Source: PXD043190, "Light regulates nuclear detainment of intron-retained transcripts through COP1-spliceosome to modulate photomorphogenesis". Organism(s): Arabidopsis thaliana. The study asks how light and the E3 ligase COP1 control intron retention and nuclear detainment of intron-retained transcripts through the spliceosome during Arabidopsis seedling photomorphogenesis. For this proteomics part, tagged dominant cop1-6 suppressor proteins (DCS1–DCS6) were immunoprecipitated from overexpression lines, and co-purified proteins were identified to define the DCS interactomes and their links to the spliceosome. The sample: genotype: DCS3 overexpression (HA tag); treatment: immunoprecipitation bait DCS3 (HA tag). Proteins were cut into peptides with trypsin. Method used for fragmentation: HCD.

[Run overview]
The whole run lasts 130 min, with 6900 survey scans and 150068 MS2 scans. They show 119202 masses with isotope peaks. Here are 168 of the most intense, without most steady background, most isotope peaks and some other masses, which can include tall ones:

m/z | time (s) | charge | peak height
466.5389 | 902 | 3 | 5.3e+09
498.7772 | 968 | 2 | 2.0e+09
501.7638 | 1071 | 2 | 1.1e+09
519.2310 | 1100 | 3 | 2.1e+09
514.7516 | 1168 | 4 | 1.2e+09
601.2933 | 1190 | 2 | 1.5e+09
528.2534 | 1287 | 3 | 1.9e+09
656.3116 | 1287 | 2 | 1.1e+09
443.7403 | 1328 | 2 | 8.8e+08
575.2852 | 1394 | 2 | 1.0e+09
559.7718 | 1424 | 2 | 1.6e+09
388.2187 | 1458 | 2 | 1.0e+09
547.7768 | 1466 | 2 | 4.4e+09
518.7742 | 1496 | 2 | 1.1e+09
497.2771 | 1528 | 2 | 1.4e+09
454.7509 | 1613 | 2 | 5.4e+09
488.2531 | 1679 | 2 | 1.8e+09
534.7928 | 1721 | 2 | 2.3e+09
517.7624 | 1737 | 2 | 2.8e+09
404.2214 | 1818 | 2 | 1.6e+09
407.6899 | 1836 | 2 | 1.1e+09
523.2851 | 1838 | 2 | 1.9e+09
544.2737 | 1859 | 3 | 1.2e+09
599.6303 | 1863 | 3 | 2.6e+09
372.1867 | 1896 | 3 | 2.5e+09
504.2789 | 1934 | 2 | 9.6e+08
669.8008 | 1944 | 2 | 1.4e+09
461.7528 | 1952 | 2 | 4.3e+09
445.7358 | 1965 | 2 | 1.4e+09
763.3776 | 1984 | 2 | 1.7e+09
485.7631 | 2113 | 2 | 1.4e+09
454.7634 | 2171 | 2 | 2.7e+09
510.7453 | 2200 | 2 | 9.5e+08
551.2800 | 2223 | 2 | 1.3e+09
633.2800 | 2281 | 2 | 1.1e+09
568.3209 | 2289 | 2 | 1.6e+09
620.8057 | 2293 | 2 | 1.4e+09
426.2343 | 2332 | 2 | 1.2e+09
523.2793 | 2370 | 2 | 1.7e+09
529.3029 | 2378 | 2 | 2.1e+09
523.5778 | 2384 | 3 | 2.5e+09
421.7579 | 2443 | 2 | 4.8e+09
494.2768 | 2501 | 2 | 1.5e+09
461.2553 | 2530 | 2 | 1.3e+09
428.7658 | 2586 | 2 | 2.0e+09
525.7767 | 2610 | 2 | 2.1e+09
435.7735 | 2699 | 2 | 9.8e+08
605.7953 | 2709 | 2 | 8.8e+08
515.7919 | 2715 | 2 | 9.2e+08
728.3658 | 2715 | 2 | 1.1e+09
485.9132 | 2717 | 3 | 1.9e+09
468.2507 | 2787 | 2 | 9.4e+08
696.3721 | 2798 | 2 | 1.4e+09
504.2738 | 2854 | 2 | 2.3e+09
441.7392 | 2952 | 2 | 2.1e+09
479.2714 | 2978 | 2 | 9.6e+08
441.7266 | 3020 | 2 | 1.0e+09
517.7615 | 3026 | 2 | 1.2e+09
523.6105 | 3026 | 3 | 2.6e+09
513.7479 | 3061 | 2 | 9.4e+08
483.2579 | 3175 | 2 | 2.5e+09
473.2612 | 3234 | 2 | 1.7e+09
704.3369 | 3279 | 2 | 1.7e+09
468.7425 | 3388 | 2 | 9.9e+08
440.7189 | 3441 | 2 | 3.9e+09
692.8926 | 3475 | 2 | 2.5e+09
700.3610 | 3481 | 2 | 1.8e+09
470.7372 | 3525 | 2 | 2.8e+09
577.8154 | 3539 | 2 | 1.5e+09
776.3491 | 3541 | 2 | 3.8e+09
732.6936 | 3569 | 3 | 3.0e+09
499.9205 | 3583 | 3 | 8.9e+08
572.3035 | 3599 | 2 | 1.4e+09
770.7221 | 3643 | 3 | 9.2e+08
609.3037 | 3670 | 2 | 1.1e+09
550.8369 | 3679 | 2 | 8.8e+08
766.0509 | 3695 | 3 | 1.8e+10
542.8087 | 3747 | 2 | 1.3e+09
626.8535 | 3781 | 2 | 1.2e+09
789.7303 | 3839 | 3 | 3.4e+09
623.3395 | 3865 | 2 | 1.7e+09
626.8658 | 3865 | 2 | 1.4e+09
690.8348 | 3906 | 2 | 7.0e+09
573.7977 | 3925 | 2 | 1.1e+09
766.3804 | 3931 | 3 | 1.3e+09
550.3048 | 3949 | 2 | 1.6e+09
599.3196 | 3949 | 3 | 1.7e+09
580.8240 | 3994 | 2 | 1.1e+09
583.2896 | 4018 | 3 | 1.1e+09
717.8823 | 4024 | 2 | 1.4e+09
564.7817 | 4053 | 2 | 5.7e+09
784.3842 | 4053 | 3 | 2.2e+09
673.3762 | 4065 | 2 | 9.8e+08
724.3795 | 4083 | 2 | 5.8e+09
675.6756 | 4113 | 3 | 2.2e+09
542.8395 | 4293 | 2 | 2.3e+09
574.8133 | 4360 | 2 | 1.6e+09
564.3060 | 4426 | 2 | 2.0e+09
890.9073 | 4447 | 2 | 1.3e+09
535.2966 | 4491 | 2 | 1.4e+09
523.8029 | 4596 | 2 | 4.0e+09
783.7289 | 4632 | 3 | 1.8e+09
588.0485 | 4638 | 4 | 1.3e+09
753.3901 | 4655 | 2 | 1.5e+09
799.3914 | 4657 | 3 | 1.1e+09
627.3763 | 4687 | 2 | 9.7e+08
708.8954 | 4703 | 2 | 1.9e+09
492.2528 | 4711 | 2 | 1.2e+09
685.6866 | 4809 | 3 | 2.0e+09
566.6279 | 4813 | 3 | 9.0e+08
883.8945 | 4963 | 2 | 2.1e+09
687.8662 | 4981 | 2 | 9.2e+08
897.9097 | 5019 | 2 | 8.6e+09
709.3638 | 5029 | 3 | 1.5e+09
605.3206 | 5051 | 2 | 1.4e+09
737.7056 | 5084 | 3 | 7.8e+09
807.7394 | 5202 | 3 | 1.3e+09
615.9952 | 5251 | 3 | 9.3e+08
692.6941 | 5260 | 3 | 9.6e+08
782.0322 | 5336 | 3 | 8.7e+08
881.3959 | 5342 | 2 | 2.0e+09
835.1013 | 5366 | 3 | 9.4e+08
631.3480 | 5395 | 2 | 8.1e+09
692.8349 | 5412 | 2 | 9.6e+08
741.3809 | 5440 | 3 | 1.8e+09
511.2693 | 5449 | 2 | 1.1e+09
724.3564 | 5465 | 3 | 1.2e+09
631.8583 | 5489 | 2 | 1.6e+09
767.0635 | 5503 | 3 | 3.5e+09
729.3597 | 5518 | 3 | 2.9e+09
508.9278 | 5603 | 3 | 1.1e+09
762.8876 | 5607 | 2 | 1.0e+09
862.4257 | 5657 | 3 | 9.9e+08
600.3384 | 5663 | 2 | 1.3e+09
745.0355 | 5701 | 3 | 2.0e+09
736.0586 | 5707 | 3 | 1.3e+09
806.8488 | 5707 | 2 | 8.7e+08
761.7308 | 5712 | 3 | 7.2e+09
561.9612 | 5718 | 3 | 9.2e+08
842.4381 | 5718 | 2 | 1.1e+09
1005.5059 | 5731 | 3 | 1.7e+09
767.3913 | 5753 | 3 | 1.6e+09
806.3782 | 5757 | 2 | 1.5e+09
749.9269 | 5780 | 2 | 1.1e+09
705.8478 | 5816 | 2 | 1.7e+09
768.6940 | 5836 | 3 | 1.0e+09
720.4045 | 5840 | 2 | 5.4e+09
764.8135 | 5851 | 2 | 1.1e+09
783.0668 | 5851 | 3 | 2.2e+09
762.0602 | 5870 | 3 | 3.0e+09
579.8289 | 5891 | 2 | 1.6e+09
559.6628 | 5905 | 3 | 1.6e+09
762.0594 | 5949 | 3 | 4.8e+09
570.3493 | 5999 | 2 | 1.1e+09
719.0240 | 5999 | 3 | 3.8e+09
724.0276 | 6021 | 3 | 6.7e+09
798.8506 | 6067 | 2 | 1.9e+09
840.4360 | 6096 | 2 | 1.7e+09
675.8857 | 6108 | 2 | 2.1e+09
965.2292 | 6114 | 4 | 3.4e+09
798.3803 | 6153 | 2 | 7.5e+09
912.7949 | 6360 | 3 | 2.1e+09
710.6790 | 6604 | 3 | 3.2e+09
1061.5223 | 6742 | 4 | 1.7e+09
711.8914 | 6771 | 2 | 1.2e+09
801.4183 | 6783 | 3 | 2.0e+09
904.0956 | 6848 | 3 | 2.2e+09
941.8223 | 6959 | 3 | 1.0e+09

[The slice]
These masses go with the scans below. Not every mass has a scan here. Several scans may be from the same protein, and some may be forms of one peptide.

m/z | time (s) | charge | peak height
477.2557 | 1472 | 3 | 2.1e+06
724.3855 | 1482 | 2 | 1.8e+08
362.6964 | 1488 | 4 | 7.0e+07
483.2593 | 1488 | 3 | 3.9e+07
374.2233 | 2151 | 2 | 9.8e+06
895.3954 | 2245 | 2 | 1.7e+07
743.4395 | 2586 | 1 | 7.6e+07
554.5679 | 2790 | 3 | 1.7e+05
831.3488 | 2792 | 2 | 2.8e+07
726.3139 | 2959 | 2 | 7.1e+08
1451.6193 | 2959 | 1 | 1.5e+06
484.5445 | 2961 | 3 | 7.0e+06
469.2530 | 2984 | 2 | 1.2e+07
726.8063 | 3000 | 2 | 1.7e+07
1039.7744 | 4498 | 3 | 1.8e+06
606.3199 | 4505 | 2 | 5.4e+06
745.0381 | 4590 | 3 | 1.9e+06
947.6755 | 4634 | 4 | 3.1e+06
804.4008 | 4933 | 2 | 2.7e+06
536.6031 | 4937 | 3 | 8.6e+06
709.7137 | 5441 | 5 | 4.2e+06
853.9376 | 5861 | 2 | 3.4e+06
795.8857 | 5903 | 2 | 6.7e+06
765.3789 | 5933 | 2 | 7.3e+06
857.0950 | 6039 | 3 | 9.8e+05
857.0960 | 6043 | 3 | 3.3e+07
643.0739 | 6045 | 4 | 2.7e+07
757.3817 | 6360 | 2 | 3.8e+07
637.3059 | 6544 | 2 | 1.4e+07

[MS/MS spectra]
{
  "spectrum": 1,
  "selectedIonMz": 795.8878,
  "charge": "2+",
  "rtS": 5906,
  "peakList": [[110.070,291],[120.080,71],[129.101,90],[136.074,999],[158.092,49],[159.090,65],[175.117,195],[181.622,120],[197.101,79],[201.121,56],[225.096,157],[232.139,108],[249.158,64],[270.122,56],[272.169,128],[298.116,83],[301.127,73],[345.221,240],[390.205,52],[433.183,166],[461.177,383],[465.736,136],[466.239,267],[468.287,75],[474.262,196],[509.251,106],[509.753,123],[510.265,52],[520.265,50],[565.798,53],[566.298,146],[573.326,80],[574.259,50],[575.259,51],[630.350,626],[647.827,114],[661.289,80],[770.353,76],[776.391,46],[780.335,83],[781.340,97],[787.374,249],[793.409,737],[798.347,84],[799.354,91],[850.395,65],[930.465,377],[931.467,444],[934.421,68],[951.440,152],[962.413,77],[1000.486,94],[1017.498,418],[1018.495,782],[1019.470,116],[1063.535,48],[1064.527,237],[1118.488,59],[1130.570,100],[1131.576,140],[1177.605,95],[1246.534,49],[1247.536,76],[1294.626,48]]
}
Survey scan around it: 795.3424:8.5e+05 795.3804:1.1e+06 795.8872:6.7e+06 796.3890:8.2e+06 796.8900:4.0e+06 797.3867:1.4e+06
Best match: [Gln->pyro-Glu]-QWYLSHYGVELGR (prob. 0.99)
Ion assignments: imm. H = 110.070, imm. Y = 136.074, y1-17 = 158.092, imm. W = 159.090, y1 = 175.117, int SH-28 = 197.101, int LS = 201.121, int SH = 225.096, y2 = 232.139, a2 = 270.122, b2 = 298.116, int HY = 301.127, y3 = 345.221, a3 = 433.183, b3 = 461.177, y8^2 = 465.736, y4 = 474.262, y9^2 = 509.251, y9^2 M+1 = 509.753, y10^2 = 565.798, y5 = 573.326, b4 = 574.259, y6 = 630.350, b5 = 661.289, a6 = 770.353, y7-17 = 776.391, b6-18 = 780.335, parent-17^2 = 787.374, y7 = 793.409, b6 = 798.347, y8 = 930.465, y8 M+1 = 931.467, y9-17 = 1000.486, y9 = 1017.498, y10 = 1130.570, y10 M+1 = 1131.576, b10 = 1246.534

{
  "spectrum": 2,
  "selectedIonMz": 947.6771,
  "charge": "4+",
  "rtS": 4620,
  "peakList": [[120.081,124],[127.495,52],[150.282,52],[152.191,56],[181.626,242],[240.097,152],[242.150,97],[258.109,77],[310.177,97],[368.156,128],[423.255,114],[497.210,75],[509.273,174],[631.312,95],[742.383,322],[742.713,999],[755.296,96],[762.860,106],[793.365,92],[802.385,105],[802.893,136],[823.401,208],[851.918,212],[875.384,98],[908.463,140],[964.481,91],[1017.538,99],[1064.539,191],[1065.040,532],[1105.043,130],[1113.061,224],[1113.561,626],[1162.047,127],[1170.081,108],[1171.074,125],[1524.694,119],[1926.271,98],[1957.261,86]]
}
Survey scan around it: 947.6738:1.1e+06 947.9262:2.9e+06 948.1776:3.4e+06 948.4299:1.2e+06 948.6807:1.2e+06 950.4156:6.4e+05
Best match: EQQEEGNEGFDGENPPSQIVINDEDGDRTVVNTR (prob. 0.90)
Ion assignments: imm. F = 120.081, b2-18 = 240.097, b2 = 258.109, b3-18 = 368.156, y7^2 = 423.255, y9^2 = 509.273, y11^2 = 631.312, y20^3 = 742.383, y14^2 = 802.385, y14^2 M+1 = 802.893, y22^3 = 823.401, y15^2 = 851.918, y16^2 = 908.463, y9 = 1017.538, y19^2 = 1064.539, y20^2 = 1113.061, y21^2 = 1170.081

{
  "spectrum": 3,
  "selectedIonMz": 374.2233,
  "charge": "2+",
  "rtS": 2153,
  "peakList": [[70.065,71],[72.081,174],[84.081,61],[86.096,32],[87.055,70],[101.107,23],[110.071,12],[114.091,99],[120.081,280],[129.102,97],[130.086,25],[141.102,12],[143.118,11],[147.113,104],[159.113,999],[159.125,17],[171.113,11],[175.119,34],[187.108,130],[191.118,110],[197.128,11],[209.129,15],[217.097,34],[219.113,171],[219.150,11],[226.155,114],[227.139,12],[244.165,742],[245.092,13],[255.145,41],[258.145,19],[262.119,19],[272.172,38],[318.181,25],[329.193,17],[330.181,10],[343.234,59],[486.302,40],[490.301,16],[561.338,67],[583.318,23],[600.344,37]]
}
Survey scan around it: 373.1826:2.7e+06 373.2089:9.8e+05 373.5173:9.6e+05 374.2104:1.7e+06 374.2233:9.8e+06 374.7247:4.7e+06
Best match: SVAFVPK (prob. 0.99)
Ion assignments: imm. P = 70.065, imm. V = 72.081, imm. K-17 = 84.081, imm. K = 101.107, imm. F = 120.081, y1-18 = 129.102, y1-17 = 130.086, int VA-28 = 143.118, y1 = 147.113, a2 = 159.113, int VA = 171.113, b2 = 187.108, int AF-28 = 191.118, int VP = 197.128, int AF = 219.113, y2-18 = 226.155, y2-17 = 227.139, y2 = 244.165, b3 = 258.145, int VAF = 318.181, y3 = 343.234, y4 = 490.301, y5 = 561.338, b6-18 = 583.318

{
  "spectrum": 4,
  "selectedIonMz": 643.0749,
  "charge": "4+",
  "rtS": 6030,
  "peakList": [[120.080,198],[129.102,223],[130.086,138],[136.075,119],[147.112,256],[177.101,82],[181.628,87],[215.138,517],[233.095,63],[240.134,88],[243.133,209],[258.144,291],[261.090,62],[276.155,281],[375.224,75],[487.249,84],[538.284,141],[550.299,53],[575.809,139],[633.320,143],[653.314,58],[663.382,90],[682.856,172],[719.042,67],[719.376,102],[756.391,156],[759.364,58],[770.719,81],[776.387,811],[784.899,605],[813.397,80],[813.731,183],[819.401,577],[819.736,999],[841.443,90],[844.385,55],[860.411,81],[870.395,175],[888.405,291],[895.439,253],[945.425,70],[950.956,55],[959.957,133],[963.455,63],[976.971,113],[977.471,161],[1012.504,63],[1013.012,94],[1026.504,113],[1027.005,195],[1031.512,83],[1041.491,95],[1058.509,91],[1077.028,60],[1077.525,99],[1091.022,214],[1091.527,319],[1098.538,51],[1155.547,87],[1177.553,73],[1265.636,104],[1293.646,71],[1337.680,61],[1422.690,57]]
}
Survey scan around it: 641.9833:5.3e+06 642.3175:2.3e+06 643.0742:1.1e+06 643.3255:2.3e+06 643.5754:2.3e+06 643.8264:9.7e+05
Best match: LEGDRESTLGFVDLLRDDYVEK (prob. 0.99)
Ion assignments: imm. F = 120.080, y1-18 = 129.102, y1-17 = 130.086, imm. Y = 136.075, y1 = 147.112, a2 = 215.138, b2 = 243.133, y2-18 = 258.144, y2 = 276.155, y3 = 375.224, y4 = 538.284, y9^2 = 575.809, y10^2 = 633.320, y5 = 653.314, y11^2 = 682.856, y18^3 = 719.042, y18^3 M+1 = 719.376, y12^2 = 756.391, y20^3 = 776.387, y13^2 = 784.899, y21^3 = 819.401, y21^3 M+1 = 819.736, y14^2 = 841.443, a8 = 860.411, b8-18 = 870.395, b8 = 888.405, b10-17 = 1041.491, b10 = 1058.509, y10 = 1265.636

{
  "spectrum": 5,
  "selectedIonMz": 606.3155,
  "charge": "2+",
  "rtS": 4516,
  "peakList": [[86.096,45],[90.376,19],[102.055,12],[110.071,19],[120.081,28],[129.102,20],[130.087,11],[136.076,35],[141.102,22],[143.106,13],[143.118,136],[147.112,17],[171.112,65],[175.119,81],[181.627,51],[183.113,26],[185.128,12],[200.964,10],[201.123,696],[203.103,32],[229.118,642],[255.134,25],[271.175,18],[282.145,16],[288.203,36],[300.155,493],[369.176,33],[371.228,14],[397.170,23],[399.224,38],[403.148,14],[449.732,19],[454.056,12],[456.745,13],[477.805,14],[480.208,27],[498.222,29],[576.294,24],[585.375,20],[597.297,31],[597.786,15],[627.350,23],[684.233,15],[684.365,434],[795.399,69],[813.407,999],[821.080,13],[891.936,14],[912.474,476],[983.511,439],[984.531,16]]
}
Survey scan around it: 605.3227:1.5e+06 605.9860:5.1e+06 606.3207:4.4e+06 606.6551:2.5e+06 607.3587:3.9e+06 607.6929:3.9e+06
Best match: DLAVEGN[Ammonia-loss]EIIR (prob. 0.70)
Ion assignments: imm. L/I = 86.096, imm. E = 102.055, int AV-28 = 143.118, int AV = 171.112, y1 = 175.119, int LA = 185.128, a2 = 201.123, b2 = 229.118, y2-17 = 271.175, b3-18 = 282.145, y2 = 288.203, b3 = 300.155, a4 = 371.228, int GN[Ammonia-loss]EI = 397.170, b4 = 399.224, y8^2 = 456.745, y5 = 627.350, y6 = 684.365, y7-18 = 795.399, y7 = 813.407, y8 = 912.474, y9 = 983.511

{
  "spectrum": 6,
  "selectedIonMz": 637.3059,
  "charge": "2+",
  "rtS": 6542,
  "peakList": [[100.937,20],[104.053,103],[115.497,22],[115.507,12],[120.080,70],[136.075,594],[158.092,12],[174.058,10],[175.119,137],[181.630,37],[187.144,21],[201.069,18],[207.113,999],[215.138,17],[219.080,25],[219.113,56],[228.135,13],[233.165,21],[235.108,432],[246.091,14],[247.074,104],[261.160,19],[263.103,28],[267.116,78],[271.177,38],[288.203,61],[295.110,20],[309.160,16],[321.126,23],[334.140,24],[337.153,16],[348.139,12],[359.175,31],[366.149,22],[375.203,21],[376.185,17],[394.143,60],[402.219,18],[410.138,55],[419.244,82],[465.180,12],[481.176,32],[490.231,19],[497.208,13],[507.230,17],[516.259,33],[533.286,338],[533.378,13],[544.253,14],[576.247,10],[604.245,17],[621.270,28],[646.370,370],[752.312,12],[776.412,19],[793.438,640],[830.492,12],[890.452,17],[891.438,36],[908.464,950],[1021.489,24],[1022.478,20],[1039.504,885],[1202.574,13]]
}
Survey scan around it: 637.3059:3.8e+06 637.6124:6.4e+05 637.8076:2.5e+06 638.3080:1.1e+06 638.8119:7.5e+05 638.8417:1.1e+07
Best match: AYMDFLNMIR (prob. 0.99)
Ion assignments: imm. M = 104.053, imm. F = 120.080, imm. Y = 136.075, y1-17 = 158.092, y1 = 175.119, a2 = 207.113, int MD-28 = 219.080, int LN = 228.135, int FL-28 = 233.165, b2 = 235.108, int NM = 246.091, int MD = 247.074, int FL = 261.160, int DF = 263.103, int YM-28 = 267.116, y2-17 = 271.177, y2 = 288.203, int YM = 295.110, b3-18 = 348.139, int LNM = 359.175, b3 = 366.149, int FLN = 375.203, int DFL = 376.185, int MDF = 394.143, y3-17 = 402.219, int YMD = 410.138, y3 = 419.244, b4 = 481.176, int DFLN = 490.231, int MDFL = 507.230, y4-17 = 516.259, y4 = 533.286, y5 = 646.370, y6-17 = 776.412, y6 = 793.438, y7-18 = 890.452, y7-17 = 891.438, y7 = 908.464, y8-18 = 1021.489, y8-17 = 1022.478, y8 = 1039.504, y9 = 1202.574

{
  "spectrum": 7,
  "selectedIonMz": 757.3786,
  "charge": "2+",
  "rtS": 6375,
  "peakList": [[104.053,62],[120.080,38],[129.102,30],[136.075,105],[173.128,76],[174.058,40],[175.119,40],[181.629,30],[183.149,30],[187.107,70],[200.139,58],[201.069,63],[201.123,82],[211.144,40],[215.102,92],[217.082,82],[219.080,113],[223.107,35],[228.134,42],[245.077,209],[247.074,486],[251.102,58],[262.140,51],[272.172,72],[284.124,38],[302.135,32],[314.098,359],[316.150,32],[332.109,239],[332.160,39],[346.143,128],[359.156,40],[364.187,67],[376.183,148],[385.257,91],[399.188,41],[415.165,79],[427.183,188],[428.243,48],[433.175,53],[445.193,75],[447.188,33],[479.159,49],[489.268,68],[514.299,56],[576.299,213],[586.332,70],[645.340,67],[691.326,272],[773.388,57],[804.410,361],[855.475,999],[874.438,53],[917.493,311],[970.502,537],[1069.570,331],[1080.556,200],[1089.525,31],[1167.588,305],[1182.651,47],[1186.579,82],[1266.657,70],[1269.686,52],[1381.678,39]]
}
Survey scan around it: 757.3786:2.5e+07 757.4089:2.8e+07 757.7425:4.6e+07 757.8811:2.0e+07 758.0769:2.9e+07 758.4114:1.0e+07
Best match: DESLVDPLMELPR (prob. 0.99)
Ion assignments: imm. M = 104.053, int SL-28 = 173.128, y1 = 175.119, int PL-28 = 183.149, int VD-28 = 187.107, int SL = 201.123, int PL = 211.144, int VD = 215.102, a2 = 217.082, b2 = 245.077, y2 = 272.172, b3-18 = 314.098, b3 = 332.109, y3 = 385.257, b4-18 = 427.183, y7^2 = 428.243, b4 = 445.193, y4 = 514.299, y5 = 645.340, y7 = 855.475, y8 = 970.502, y9 = 1069.570, y10 = 1182.651, y11 = 1269.686

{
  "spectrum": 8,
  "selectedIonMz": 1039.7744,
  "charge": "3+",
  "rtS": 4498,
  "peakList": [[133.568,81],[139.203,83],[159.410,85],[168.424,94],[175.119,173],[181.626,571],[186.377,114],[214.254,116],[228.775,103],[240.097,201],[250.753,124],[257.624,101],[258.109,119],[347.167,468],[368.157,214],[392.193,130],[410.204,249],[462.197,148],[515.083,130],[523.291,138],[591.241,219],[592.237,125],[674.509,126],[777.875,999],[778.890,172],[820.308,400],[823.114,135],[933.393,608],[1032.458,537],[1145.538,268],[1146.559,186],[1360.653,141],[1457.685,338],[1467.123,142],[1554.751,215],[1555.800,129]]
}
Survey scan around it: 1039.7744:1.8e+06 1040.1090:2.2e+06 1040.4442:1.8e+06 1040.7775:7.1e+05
Against scan 2, the neutral mass is about 670.38 Da lighter. Recurring here: that scan's b2. Shifted by that mass, divided by the ion's charge: that scan's y9 to 347.167 (y3 here), y20^2 to 777.875 (y14^2 here).
Best match: EQQEEGNEGFDGENPPSQIVINDEDGDR (prob. 0.90)
Ion assignments: y1 = 175.119, b2-18 = 240.097, b2 = 258.109, y3 = 347.167, b3-18 = 368.157, int PPSQ = 410.204, y4 = 462.197, int PPSQI = 523.291, y5 = 591.241, y14^2 = 777.875, y7 = 820.308, y8 = 933.393, y9 = 1032.458, y10 = 1145.538, y12 = 1360.653, y13 = 1457.685, y14 = 1554.751

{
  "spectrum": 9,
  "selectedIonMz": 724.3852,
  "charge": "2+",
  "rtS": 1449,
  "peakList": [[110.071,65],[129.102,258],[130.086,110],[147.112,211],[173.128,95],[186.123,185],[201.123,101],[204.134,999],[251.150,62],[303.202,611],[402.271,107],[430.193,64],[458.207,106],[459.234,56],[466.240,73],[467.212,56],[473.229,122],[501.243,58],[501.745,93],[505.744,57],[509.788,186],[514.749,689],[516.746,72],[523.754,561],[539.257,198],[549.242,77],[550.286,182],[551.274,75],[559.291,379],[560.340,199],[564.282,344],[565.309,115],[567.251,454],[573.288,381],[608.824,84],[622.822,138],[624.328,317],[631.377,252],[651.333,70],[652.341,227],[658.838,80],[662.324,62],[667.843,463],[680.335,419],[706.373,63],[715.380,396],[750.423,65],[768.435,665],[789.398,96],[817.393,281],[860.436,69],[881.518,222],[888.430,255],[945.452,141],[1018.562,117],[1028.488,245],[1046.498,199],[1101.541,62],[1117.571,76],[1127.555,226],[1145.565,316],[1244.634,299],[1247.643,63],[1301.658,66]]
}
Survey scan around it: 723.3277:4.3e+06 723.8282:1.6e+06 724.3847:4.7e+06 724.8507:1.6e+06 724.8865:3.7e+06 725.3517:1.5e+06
Best match: LSGGDHIHAGTVVGK (prob. 0.99)
Ion assignments: imm. H = 110.071, y1-18 = 129.102, y1-17 = 130.086, y1 = 147.112, a2 = 173.128, y2-18 = 186.123, b2 = 201.123, y2 = 204.134, int HI = 251.150, y3 = 303.202, y4 = 402.271, b5 = 430.193, b10^2 = 473.229, y10^2 = 509.788, b11-18^2 = 514.749, b11^2 = 523.754, a6 = 539.257, b6-18 = 549.242, y6 = 560.340, b12-18^2 = 564.282, b6 = 567.251, b12^2 = 573.288, b13^2 = 622.822, y13^2 = 624.328, y7 = 631.377, b14^2 = 651.333, a7 = 652.341, y14-18^2 = 658.838, b7-18 = 662.324, y14^2 = 667.843, b7 = 680.335, parent-18^2 = 715.380, y8-18 = 750.423, y8 = 768.435, a8 = 789.398, b8 = 817.393, a9 = 860.436, y9 = 881.518, b9 = 888.430, b10 = 945.452, b11-18 = 1028.488, b11 = 1046.498, a12 = 1117.571, b12-18 = 1127.555, b12 = 1145.565, b13 = 1244.634, y13 = 1247.643, b14 = 1301.658

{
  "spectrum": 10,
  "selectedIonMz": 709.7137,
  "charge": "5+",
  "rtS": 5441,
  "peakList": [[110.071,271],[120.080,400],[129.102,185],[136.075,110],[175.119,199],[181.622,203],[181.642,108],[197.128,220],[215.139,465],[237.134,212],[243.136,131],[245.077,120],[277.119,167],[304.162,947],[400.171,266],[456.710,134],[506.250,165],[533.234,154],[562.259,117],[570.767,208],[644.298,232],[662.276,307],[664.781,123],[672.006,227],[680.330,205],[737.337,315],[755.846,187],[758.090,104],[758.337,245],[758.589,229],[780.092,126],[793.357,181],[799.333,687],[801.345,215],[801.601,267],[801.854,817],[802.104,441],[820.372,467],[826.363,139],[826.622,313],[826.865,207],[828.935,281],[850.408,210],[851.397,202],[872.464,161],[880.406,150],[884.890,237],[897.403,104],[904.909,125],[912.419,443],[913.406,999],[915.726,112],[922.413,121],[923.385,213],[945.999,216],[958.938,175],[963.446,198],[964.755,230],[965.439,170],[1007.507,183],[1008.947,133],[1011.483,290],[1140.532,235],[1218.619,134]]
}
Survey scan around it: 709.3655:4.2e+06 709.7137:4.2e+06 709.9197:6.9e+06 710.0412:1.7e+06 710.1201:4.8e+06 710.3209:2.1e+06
Best match: ELVSSHFDSGRPTDEEGVEDAFEVLHENDER (prob. 0.90)
Ion assignments: imm. H = 110.071, imm. F = 120.080, y1 = 175.119, a2 = 215.139, b2 = 243.136, int DE = 245.077, int FE = 277.119, y2 = 304.162, y6^2 = 400.171, y7^2 = 456.710, y8^2 = 506.250, y4 = 533.234, y9-17^2 = 562.259, y9^2 = 570.767, y10^2 = 644.298, y5 = 662.276, y12^2 = 737.337, b14-18^2 = 755.846, y13-17^2 = 793.357, y6 = 799.333, y13^2 = 801.854, b15-18^2 = 820.372, y14^2 = 851.397, b16-18^2 = 884.890, b8-18 = 897.403, y7 = 912.419, b17-18^2 = 913.406, y24^3 = 915.726, b17^2 = 922.413, b18-17^2 = 963.446, y25^3 = 964.755, y17^2 = 1008.947, y8 = 1011.483, y9 = 1140.532

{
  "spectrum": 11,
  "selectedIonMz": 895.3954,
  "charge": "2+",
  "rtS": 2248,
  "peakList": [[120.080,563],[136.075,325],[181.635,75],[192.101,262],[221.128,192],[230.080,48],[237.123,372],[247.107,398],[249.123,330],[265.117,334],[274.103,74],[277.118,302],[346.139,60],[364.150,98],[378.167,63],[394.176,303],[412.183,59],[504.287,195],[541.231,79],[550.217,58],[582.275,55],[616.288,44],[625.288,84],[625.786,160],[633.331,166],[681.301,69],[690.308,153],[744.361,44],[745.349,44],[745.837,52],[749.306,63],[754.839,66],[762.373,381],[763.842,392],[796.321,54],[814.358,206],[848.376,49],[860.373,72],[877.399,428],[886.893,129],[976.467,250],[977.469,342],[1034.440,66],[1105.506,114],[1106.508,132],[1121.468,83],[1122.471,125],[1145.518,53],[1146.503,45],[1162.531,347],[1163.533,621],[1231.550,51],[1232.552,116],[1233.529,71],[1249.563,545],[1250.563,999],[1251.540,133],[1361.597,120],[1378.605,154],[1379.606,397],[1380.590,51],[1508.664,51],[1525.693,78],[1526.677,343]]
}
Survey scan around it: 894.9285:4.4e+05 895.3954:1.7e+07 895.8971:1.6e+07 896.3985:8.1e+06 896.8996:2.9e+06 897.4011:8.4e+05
Best match: YTFESGEVDEESNRK (prob. 0.99)
Ion assignments: imm. F = 120.080, imm. Y = 136.075, int TF-28 = 221.128, a2 = 237.123, b2-18 = 247.107, int TF = 249.123, b2 = 265.117, int ESG = 274.103, int FE = 277.118, int FES-18 = 346.139, int FES = 364.150, int TFE = 378.167, b3-18 = 394.176, b3 = 412.183, y4 = 504.287, b4 = 541.231, y11^2 = 625.288, y5 = 633.331, y6-18 = 744.361, y6-17 = 745.349, y6 = 762.373, y7-17 = 860.373, y7 = 877.399, y8 = 976.467, y9 = 1105.506, y9 M+1 = 1106.508, y10 = 1162.531, y11-18 = 1231.550, y11 = 1249.563, y12 = 1378.605

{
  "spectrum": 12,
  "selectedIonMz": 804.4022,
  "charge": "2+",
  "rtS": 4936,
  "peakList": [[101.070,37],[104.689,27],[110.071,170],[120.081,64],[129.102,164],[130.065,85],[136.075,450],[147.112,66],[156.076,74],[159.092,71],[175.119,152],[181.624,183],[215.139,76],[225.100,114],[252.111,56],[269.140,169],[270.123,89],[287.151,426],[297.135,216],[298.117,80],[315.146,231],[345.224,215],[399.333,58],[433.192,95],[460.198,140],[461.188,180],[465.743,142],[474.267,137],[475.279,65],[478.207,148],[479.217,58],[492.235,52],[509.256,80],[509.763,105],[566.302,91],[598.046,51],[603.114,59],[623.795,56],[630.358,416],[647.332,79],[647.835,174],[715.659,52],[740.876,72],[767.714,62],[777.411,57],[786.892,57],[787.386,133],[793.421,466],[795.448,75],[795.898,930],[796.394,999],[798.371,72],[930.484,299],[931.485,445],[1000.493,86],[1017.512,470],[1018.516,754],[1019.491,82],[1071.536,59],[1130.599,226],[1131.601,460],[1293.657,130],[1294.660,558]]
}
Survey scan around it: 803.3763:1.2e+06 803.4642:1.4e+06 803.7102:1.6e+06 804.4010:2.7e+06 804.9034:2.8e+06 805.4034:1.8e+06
Compared with scan 1, this peptide measures about 17.03 Da heavier. Shared peaks include that scan's y3, y4, y6, y7, y8, y8^2, y9 and y9^2. Shifted by that mass: scan 1's b2 to 315.146, b3 to 478.207.
Best match: QWYLSHYGVELGR (prob. 0.99)
Ion assignments: a1 = 101.070, imm. H = 110.071, imm. Y = 136.075, imm. W = 159.092, y1 = 175.119, int SH = 225.100, a2 = 287.151, b2-18 = 297.135, b2-17 = 298.117, b2 = 315.146, y3 = 345.224, b3-18 = 460.198, y8^2 = 465.743, y4 = 474.267, b3 = 478.207, y9^2 = 509.256, y6 = 630.358, y11^2 = 647.332, y7 = 793.421, y8 = 930.484, y9-17 = 1000.493, y9 = 1017.512, y10 = 1130.599, y11 = 1293.657

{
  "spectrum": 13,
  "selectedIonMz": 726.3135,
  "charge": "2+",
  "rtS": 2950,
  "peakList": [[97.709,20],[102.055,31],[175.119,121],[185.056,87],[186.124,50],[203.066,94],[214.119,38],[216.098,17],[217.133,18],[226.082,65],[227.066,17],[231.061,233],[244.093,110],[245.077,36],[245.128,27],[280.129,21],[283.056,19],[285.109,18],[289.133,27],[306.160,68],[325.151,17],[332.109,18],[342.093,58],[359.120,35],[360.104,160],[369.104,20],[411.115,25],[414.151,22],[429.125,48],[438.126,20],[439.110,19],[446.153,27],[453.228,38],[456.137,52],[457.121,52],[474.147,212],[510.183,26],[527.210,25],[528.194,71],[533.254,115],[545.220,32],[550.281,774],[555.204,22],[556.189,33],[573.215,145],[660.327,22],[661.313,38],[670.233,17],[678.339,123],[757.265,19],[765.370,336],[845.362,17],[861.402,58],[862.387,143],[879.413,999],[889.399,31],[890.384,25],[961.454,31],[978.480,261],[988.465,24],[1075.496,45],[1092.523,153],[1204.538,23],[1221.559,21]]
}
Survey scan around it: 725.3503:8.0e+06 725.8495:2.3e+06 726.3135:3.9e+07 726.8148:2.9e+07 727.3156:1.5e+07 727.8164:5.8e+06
Best match: DDENVNSQPFMR (prob. 0.99)
Ion assignments: imm. E = 102.055, y1 = 175.119, int NV-28 = 186.124, a2 = 203.066, int NV = 214.119, int SQ = 216.098, int PF-28 = 217.133, int EN-18 = 226.082, int DE-18 = 227.066, b2 = 231.061, int EN = 244.093, int DE = 245.077, int PF = 245.128, y2-17 = 289.133, y2 = 306.160, a3 = 332.109, b3-18 = 342.093, int DEN = 359.120, b3 = 360.104, a4 = 446.153, y3 = 453.228, b4-18 = 456.137, b4-17 = 457.121, b4 = 474.147, y4-17 = 533.254, a5 = 545.220, y4 = 550.281, b5-18 = 555.204, b5-17 = 556.189, b5 = 573.215, y5-17 = 661.313, b6-17 = 670.233, y5 = 678.339, b7-17 = 757.265, y6 = 765.370, y7-18 = 861.402, y7-17 = 862.387, y7 = 879.413, y8-17 = 961.454, y8 = 978.480, y9-17 = 1075.496, y9 = 1092.523, y10-17 = 1204.538, y10 = 1221.559

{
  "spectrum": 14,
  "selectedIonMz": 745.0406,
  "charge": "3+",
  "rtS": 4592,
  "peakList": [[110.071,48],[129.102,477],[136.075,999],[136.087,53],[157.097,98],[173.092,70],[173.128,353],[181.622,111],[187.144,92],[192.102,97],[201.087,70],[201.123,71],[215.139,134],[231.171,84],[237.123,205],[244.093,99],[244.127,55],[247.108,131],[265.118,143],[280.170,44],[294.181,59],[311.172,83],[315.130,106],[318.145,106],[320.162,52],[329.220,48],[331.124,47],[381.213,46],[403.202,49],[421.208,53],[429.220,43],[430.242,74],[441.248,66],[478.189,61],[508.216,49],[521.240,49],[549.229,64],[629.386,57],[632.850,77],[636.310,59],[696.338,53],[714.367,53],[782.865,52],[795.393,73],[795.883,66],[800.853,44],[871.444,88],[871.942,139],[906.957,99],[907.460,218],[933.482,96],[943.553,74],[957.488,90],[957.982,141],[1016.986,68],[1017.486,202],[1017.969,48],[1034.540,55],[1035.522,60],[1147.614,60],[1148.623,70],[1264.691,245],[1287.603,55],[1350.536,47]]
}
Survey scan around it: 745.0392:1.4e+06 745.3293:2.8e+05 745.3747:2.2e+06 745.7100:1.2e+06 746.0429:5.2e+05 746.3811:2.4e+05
Best match: GVYTAAENYPSHADKPSITLV (prob. 0.90)
Ion assignments: imm. H = 110.071, a2 = 129.102, imm. Y = 136.075, b2 = 157.097, y2 = 231.171, int TAA = 244.127, int AEN = 315.130, b3 = 320.162, b4-18 = 403.202, b4 = 421.208, int PSHAD = 508.216, y6 = 629.386, y12^2 = 632.850, int PSHADK = 636.310, y13^2 = 714.367, y16^2 = 871.444, y16^2 M+1 = 871.942, y17^2 = 906.957, y9 = 943.553, y18^2 = 957.488, y18^2 M+1 = 957.982, y12 = 1264.691

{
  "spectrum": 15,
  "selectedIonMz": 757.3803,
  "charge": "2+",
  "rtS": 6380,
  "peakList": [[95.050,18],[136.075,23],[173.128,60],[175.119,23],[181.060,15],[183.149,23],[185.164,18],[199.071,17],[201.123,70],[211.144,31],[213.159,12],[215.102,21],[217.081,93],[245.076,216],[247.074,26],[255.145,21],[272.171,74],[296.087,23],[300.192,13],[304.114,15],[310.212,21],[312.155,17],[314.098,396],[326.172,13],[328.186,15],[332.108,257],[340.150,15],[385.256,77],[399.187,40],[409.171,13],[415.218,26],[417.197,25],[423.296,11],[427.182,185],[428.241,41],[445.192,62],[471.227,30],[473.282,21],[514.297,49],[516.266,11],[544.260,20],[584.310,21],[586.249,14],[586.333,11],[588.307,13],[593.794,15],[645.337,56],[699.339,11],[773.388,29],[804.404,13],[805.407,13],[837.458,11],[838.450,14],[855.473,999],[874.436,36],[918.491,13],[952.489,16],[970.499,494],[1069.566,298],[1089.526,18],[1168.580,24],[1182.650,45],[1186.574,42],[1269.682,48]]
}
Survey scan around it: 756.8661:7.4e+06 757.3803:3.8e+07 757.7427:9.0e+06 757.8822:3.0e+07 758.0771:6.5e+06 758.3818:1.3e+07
The same precursor as scan 7 and at about the same time. The peaks in common include that scan's y4, y5, y7, y7^2, y8, y9, y10 and y11.
Best match: DESLVDPLMELPR (prob. 0.99)
Ion assignments: int SL-28 = 173.128, y1 = 175.119, int PL-28 = 183.149, int LV-28 = 185.164, int SL = 201.123, int PL = 211.144, int LV = 213.159, int VD = 215.102, a2 = 217.081, b2 = 245.076, y2-17 = 255.145, y2 = 272.171, int SLV = 300.192, a3 = 304.114, int VDP = 312.155, b3-18 = 314.098, int DPL = 326.172, int LVD = 328.186, b3 = 332.108, y3 = 385.256, int SLVD = 415.218, a4 = 417.197, b4-18 = 427.182, y7^2 = 428.241, b4 = 445.192, int PLME = 471.227, y4 = 514.297, a5 = 516.266, b5 = 544.260, int PLMEL = 584.310, y5 = 645.337, y7-18 = 837.458, y7-17 = 838.450, y7 = 855.473, y8-18 = 952.489, y8 = 970.499, y9 = 1069.566, y10 = 1182.650, y11 = 1269.682

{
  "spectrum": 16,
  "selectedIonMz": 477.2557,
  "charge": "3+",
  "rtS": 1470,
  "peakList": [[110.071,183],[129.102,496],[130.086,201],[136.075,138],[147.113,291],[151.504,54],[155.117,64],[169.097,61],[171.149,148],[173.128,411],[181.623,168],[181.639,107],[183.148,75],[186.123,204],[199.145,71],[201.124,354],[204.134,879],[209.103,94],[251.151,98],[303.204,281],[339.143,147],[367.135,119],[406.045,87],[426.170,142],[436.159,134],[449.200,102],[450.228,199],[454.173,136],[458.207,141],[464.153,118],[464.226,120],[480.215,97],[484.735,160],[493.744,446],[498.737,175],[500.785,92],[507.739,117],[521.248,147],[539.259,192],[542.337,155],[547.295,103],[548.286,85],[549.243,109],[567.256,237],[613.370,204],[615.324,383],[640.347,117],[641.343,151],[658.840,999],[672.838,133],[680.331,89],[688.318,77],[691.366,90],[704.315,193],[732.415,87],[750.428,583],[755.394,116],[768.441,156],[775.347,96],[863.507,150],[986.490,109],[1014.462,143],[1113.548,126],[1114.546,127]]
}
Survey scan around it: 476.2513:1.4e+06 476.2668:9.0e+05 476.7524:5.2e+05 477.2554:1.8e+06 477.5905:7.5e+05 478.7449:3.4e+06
Compared with scan 9, the neutral mass is about 18.01 Da lighter. Shared peaks include scan 9's b2, b6, b7, y1, y2 and y3. Moved by the same mass, divided by the ion's charge: that scan's y6 to 542.337, y7 to 613.370, y8 to 750.428, y9 to 863.507, y10^2 to 500.785.
Best match: LSGGDHIHAGT[Dehydrated]VVGK (prob. 0.80)
Ion assignments: imm. H = 110.071, y1-18 = 129.102, y1-17 = 130.086, y1 = 147.113, int VV-28 = 171.149, a2 = 173.128, y2-18 = 186.123, int VV = 199.145, b2 = 201.124, y2 = 204.134, int HA = 209.103, int HI = 251.151, y3 = 303.204, int GGDH = 367.135, b10-18^2 = 464.226, y10^2 = 500.785, a6 = 539.259, y6 = 542.337, b6-18 = 549.243, b6 = 567.256, y7 = 613.370, y13^2 = 615.324, y14^2 = 658.840, b7 = 680.331, y8-18 = 732.415, y8 = 750.428, y9 = 863.507

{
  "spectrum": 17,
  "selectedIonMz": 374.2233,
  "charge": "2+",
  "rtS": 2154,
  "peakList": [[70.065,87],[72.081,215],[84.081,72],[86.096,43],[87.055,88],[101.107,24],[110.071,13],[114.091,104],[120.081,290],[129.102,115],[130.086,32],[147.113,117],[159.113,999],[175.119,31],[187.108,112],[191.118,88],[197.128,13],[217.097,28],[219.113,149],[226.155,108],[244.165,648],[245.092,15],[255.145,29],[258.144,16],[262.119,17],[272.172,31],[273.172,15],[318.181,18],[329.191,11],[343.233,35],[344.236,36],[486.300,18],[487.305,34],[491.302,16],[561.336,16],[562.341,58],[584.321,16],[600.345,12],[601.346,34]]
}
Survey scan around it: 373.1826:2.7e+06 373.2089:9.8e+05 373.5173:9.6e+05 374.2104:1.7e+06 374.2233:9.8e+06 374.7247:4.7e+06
Same precursor as scan 3 and at about the same time. Recurring here: that scan's b2, b3, y1, y2, y3 and y5.
Best match: SVAFVPK (prob. 0.95)
Ion assignments: imm. P = 70.065, imm. V = 72.081, imm. K-17 = 84.081, imm. K = 101.107, imm. F = 120.081, y1-18 = 129.102, y1-17 = 130.086, y1 = 147.113, a2 = 159.113, b2 = 187.108, int AF-28 = 191.118, int VP = 197.128, int AF = 219.113, y2-18 = 226.155, y2 = 244.165, b3 = 258.144, int VAF = 318.181, y3 = 343.233, y5 = 561.336

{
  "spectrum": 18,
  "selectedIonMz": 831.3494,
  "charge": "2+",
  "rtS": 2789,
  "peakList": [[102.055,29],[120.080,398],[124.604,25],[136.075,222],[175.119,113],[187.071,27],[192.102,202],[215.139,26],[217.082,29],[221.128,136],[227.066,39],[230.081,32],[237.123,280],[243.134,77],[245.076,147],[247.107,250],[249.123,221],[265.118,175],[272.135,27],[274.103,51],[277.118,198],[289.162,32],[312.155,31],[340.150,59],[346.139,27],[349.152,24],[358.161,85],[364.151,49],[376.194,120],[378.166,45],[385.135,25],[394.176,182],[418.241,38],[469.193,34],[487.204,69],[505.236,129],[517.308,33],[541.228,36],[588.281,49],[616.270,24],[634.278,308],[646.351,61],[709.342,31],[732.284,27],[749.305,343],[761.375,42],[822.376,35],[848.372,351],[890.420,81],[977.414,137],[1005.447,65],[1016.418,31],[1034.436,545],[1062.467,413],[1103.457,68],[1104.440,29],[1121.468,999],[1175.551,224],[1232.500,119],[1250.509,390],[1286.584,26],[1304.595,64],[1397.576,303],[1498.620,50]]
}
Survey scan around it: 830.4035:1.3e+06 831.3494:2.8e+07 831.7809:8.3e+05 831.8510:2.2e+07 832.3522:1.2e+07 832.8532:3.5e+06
Compared with scan 11, this peptide measures about 128.09 Da lighter. Recurring here: that scan's b2 and b4. Shifted by that mass: scan 11's y4 to 376.194 (y3 here), y5 to 505.236 (y4 here), y6 to 634.278 (y5 here), y7 to 749.305 (y6 here), y8 to 848.372 (y7 here).
Best match: YTFESGEVDEESNR (prob. 0.99)
Ion assignments: imm. E = 102.055, imm. F = 120.080, imm. Y = 136.075, y1 = 175.119, int GE = 187.071, int ES = 217.082, int TF-28 = 221.128, a2 = 237.123, b2-18 = 247.107, int TF = 249.123, b2 = 265.118, y2-17 = 272.135, int ESG = 274.103, int FE = 277.118, y2 = 289.162, int FES-18 = 346.139, int FES = 364.151, y3 = 376.194, int TFE = 378.166, b3-18 = 394.176, y4 = 505.236, b4 = 541.228, y5-18 = 616.270, y5 = 634.278, y6-17 = 732.284, y6 = 749.305, y7 = 848.372, y8 = 977.414, y9-18 = 1016.418, y9 = 1034.436, y10-18 = 1103.457, y10-17 = 1104.440, y10 = 1121.468, y11-18 = 1232.500, y11 = 1250.509, y12 = 1397.576, y13 = 1498.620
Likely co-fragmented peptide: EDLELGDEDEVKDR, charge 2, m/z 831.38; its peaks: b2 = 245.076, b3 = 358.161, y3 = 418.241, b4 = 487.204, y4 = 517.308, y5 = 646.351, y6 = 761.375, y7 = 890.420, y8 = 1005.447, y9 = 1062.467, y10 = 1175.551, y11 = 1304.595

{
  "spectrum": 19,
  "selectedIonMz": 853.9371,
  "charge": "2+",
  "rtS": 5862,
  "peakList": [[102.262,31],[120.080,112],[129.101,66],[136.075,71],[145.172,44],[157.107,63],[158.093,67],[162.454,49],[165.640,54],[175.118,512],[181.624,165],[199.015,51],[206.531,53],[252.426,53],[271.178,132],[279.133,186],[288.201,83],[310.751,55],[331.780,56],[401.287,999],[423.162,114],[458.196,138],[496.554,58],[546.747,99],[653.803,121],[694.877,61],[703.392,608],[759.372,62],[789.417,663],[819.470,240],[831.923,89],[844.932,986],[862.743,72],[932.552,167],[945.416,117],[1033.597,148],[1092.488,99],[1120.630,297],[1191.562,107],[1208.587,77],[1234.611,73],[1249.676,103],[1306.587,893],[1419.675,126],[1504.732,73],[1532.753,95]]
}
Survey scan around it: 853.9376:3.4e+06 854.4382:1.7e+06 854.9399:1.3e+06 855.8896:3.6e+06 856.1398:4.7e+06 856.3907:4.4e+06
Best match: EGDRESTLGFVDLLR (prob. 0.99)
Ion assignments: imm. F = 120.080, y1-18 = 157.107, y1-17 = 158.093, y1 = 175.118, y2-17 = 271.178, y2 = 288.201, y3 = 401.287, b4 = 458.196, b10^2 = 546.747, b12^2 = 653.803, y12-17^2 = 694.877, y12^2 = 703.392, y14^2 = 789.417, y7 = 819.470, parent-18^2 = 844.932, y8 = 932.552, b9 = 945.416, y9 = 1033.597, b10 = 1092.488, y10 = 1120.630, b11 = 1191.562, y11 = 1249.676, b12 = 1306.587, b13 = 1419.675, b14 = 1532.753

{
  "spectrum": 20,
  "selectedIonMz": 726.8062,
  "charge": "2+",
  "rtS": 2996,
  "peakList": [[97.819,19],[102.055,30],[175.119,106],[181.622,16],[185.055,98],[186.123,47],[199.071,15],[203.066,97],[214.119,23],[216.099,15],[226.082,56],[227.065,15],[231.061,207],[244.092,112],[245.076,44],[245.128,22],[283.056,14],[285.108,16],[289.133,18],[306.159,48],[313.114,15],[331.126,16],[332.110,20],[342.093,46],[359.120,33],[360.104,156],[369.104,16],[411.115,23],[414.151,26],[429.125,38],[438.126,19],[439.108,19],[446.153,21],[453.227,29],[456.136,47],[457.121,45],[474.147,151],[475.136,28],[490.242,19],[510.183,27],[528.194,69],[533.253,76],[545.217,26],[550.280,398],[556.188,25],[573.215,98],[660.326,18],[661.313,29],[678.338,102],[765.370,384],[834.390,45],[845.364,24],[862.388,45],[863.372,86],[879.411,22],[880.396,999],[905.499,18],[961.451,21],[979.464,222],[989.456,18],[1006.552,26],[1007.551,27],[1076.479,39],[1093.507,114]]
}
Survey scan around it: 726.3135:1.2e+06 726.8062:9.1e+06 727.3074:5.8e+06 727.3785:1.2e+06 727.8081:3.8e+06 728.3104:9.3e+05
Relative to scan 13, this peptide measures about 0.99 Da heavier. The peaks in common include that scan's b4, b5, y1, y2, y3, y4, y5 and y6. Moved by the same mass: that scan's y7 to 880.396, y8 to 979.464, y9 to 1093.507.
Best match: DDENVN[Deamidated]SQPFMR (prob. 0.99)
Ion assignments: imm. E = 102.055, y1 = 175.119, int NV-28 = 186.123, a2 = 203.066, int NV = 214.119, int SQ = 216.099, int EN-18 = 226.082, int DE-18 = 227.065, b2 = 231.061, int EN = 244.092, int DE = 245.076, int PF = 245.128, y2-17 = 289.133, y2 = 306.159, int N[Deamidated]SQ-18 = 313.114, int N[Deamidated]SQ = 331.126, a3 = 332.110, b3-18 = 342.093, int DEN = 359.120, b3 = 360.104, a4 = 446.153, y3 = 453.227, b4-18 = 456.136, b4-17 = 457.121, b4 = 474.147, y4-17 = 533.253, a5 = 545.217, y4 = 550.280, b5-17 = 556.188, b5 = 573.215, y5-17 = 661.313, y5 = 678.338, y6 = 765.370, y7-18 = 862.388, y7-17 = 863.372, y7 = 880.396, y8-18 = 961.451, y8 = 979.464, y9-17 = 1076.479, y9 = 1093.507

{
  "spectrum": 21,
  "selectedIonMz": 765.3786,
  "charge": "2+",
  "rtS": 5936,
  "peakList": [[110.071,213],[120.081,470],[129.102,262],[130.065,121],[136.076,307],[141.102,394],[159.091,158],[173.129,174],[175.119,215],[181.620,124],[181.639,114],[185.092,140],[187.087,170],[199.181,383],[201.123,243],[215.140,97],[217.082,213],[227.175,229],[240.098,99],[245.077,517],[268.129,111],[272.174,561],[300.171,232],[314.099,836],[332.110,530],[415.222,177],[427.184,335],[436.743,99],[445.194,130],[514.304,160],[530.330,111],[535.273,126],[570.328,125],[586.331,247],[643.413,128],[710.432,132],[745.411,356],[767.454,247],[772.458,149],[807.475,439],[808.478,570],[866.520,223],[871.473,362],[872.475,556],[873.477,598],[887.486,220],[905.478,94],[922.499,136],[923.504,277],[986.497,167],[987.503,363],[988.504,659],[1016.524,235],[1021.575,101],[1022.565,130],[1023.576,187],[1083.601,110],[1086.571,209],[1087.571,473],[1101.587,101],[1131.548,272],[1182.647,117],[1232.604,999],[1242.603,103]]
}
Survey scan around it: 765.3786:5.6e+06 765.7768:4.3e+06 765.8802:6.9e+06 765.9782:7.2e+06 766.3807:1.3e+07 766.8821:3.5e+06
Against scan 15, the neutral mass is about 16.00 Da heavier. Shared peaks include scan 15's b2, b3, b4, y1, y2 and y4. Shifted by that mass: scan 15's y7 to 871.473, y8 to 986.497.
Best match: DESLVDPLM[Oxidation]ELPR (prob. 0.99)
Ion assignments: y1 = 175.119, a2 = 217.082, b2 = 245.077, y2 = 272.174, b3-18 = 314.099, b3 = 332.110, int SLVD = 415.222, b4-18 = 427.184, b4 = 445.194, y4 = 514.304, y7-64 = 807.475, y7 = 871.473, y8-64 = 922.499, y8 = 986.497, y9-64 = 1021.575

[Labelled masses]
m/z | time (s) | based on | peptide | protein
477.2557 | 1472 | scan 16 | LSGGDHIHAGT[Dehydrated]VVGK (uncertain) | rbcL, if the peptide is right
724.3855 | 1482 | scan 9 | LSGGDHIHAGTVVGK | rbcL
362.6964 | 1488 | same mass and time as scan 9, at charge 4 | LSGGDHIHAGTVVGK | rbcL
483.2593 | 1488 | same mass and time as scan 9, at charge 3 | LSGGDHIHAGTVVGK | rbcL
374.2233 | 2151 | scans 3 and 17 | SVAFVPK | U5 small nuclear ribonucleoprotein TSSC4 (A0A5S9Y4B0)
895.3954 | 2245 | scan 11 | YTFESGEVDEESNRK | U5 small nuclear ribonucleoprotein TSSC4 (A0A5S9Y4B0)
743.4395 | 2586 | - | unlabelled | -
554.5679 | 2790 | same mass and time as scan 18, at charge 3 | YTFESGEVDEESNR | U5 small nuclear ribonucleoprotein TSSC4 (A0A5S9Y4B0)
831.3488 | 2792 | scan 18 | YTFESGEVDEESNR | U5 small nuclear ribonucleoprotein TSSC4 (A0A5S9Y4B0)
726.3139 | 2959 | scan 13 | DDENVNSQPFMR | rbcL (or a close relative)
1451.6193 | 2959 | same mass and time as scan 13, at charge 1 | DDENVNSQPFMR | rbcL (or a close relative)
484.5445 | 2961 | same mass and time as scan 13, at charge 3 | DDENVNSQPFMR | rbcL (or a close relative)
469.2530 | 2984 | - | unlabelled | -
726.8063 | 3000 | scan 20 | DDENVN[Deamidated]SQPFMR | rbcL (or a close relative)
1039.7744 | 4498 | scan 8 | EQQEEGNEGFDGENPPSQIVINDEDGDR | At1g73885 (Q8L713)
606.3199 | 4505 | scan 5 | DLAVEGN[Ammonia-loss]EIIR (uncertain) | rbcL, if the peptide is right
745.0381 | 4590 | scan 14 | GVYTAAENYPSHADKPSITLV | At3g15980
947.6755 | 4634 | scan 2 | EQQEEGNEGFDGENPPSQIVINDEDGDRTVVNTR | At1g73885 (Q8L713)
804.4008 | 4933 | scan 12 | QWYLSHYGVELGR | RPS8A
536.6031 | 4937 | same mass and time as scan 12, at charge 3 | QWYLSHYGVELGR | RPS8A
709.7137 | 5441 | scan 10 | ELVSSHFDSGRPTDEEGVEDAFEVLHENDER | At3g15980
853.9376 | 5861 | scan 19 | EGDRESTLGFVDLLR | rbcL
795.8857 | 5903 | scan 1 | [Gln->pyro-Glu]-QWYLSHYGVELGR | RPS8A
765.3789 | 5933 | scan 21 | DESLVDPLM[Oxidation]ELPR | U5 small nuclear ribonucleoprotein TSSC4 (A0A5S9Y4B0)
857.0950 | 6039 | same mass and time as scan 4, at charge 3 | LEGDRESTLGFVDLLRDDYVEK | rbcL
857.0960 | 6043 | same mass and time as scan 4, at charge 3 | LEGDRESTLGFVDLLRDDYVEK | rbcL
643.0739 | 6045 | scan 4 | LEGDRESTLGFVDLLRDDYVEK | rbcL
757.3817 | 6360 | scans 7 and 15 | DESLVDPLMELPR | U5 small nuclear ribonucleoprotein TSSC4 (A0A5S9Y4B0)
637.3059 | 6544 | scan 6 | AYMDFLNMIR | U5 small nuclear ribonucleoprotein TSSC4 (A0A5S9Y4B0)

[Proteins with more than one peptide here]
- Scans 2 and 8: 2 peptides of At1g73885 (Q8L713). These scans cover residues 74-107 of its 212 residues.
- Scans 3, 6, 7, 11, 15, 17, 18 and 21: 5 peptides of U5 small nuclear ribonucleoprotein TSSC4 (At5g13970, A0A5S9Y4B0). These scans cover residues 292-316 and 319-338 of its 404 residues.
- Scans 4, 9, 13, 19 and 20: 4 peptides of Ribulose bisphosphate carboxylase large chain (rbcL, O03042). These scans cover residues 202-213 and 320-356 of its 479 residues. 1 of the peptides could also come from a close relative. Scans 5 and 16 may belong here too.
- Scans 10 and 14: 2 peptides of Coatomer subunit beta'-3 (At3g15980, Q8L828). These scans cover residues 494-524 and 817-837 of its 909 residues.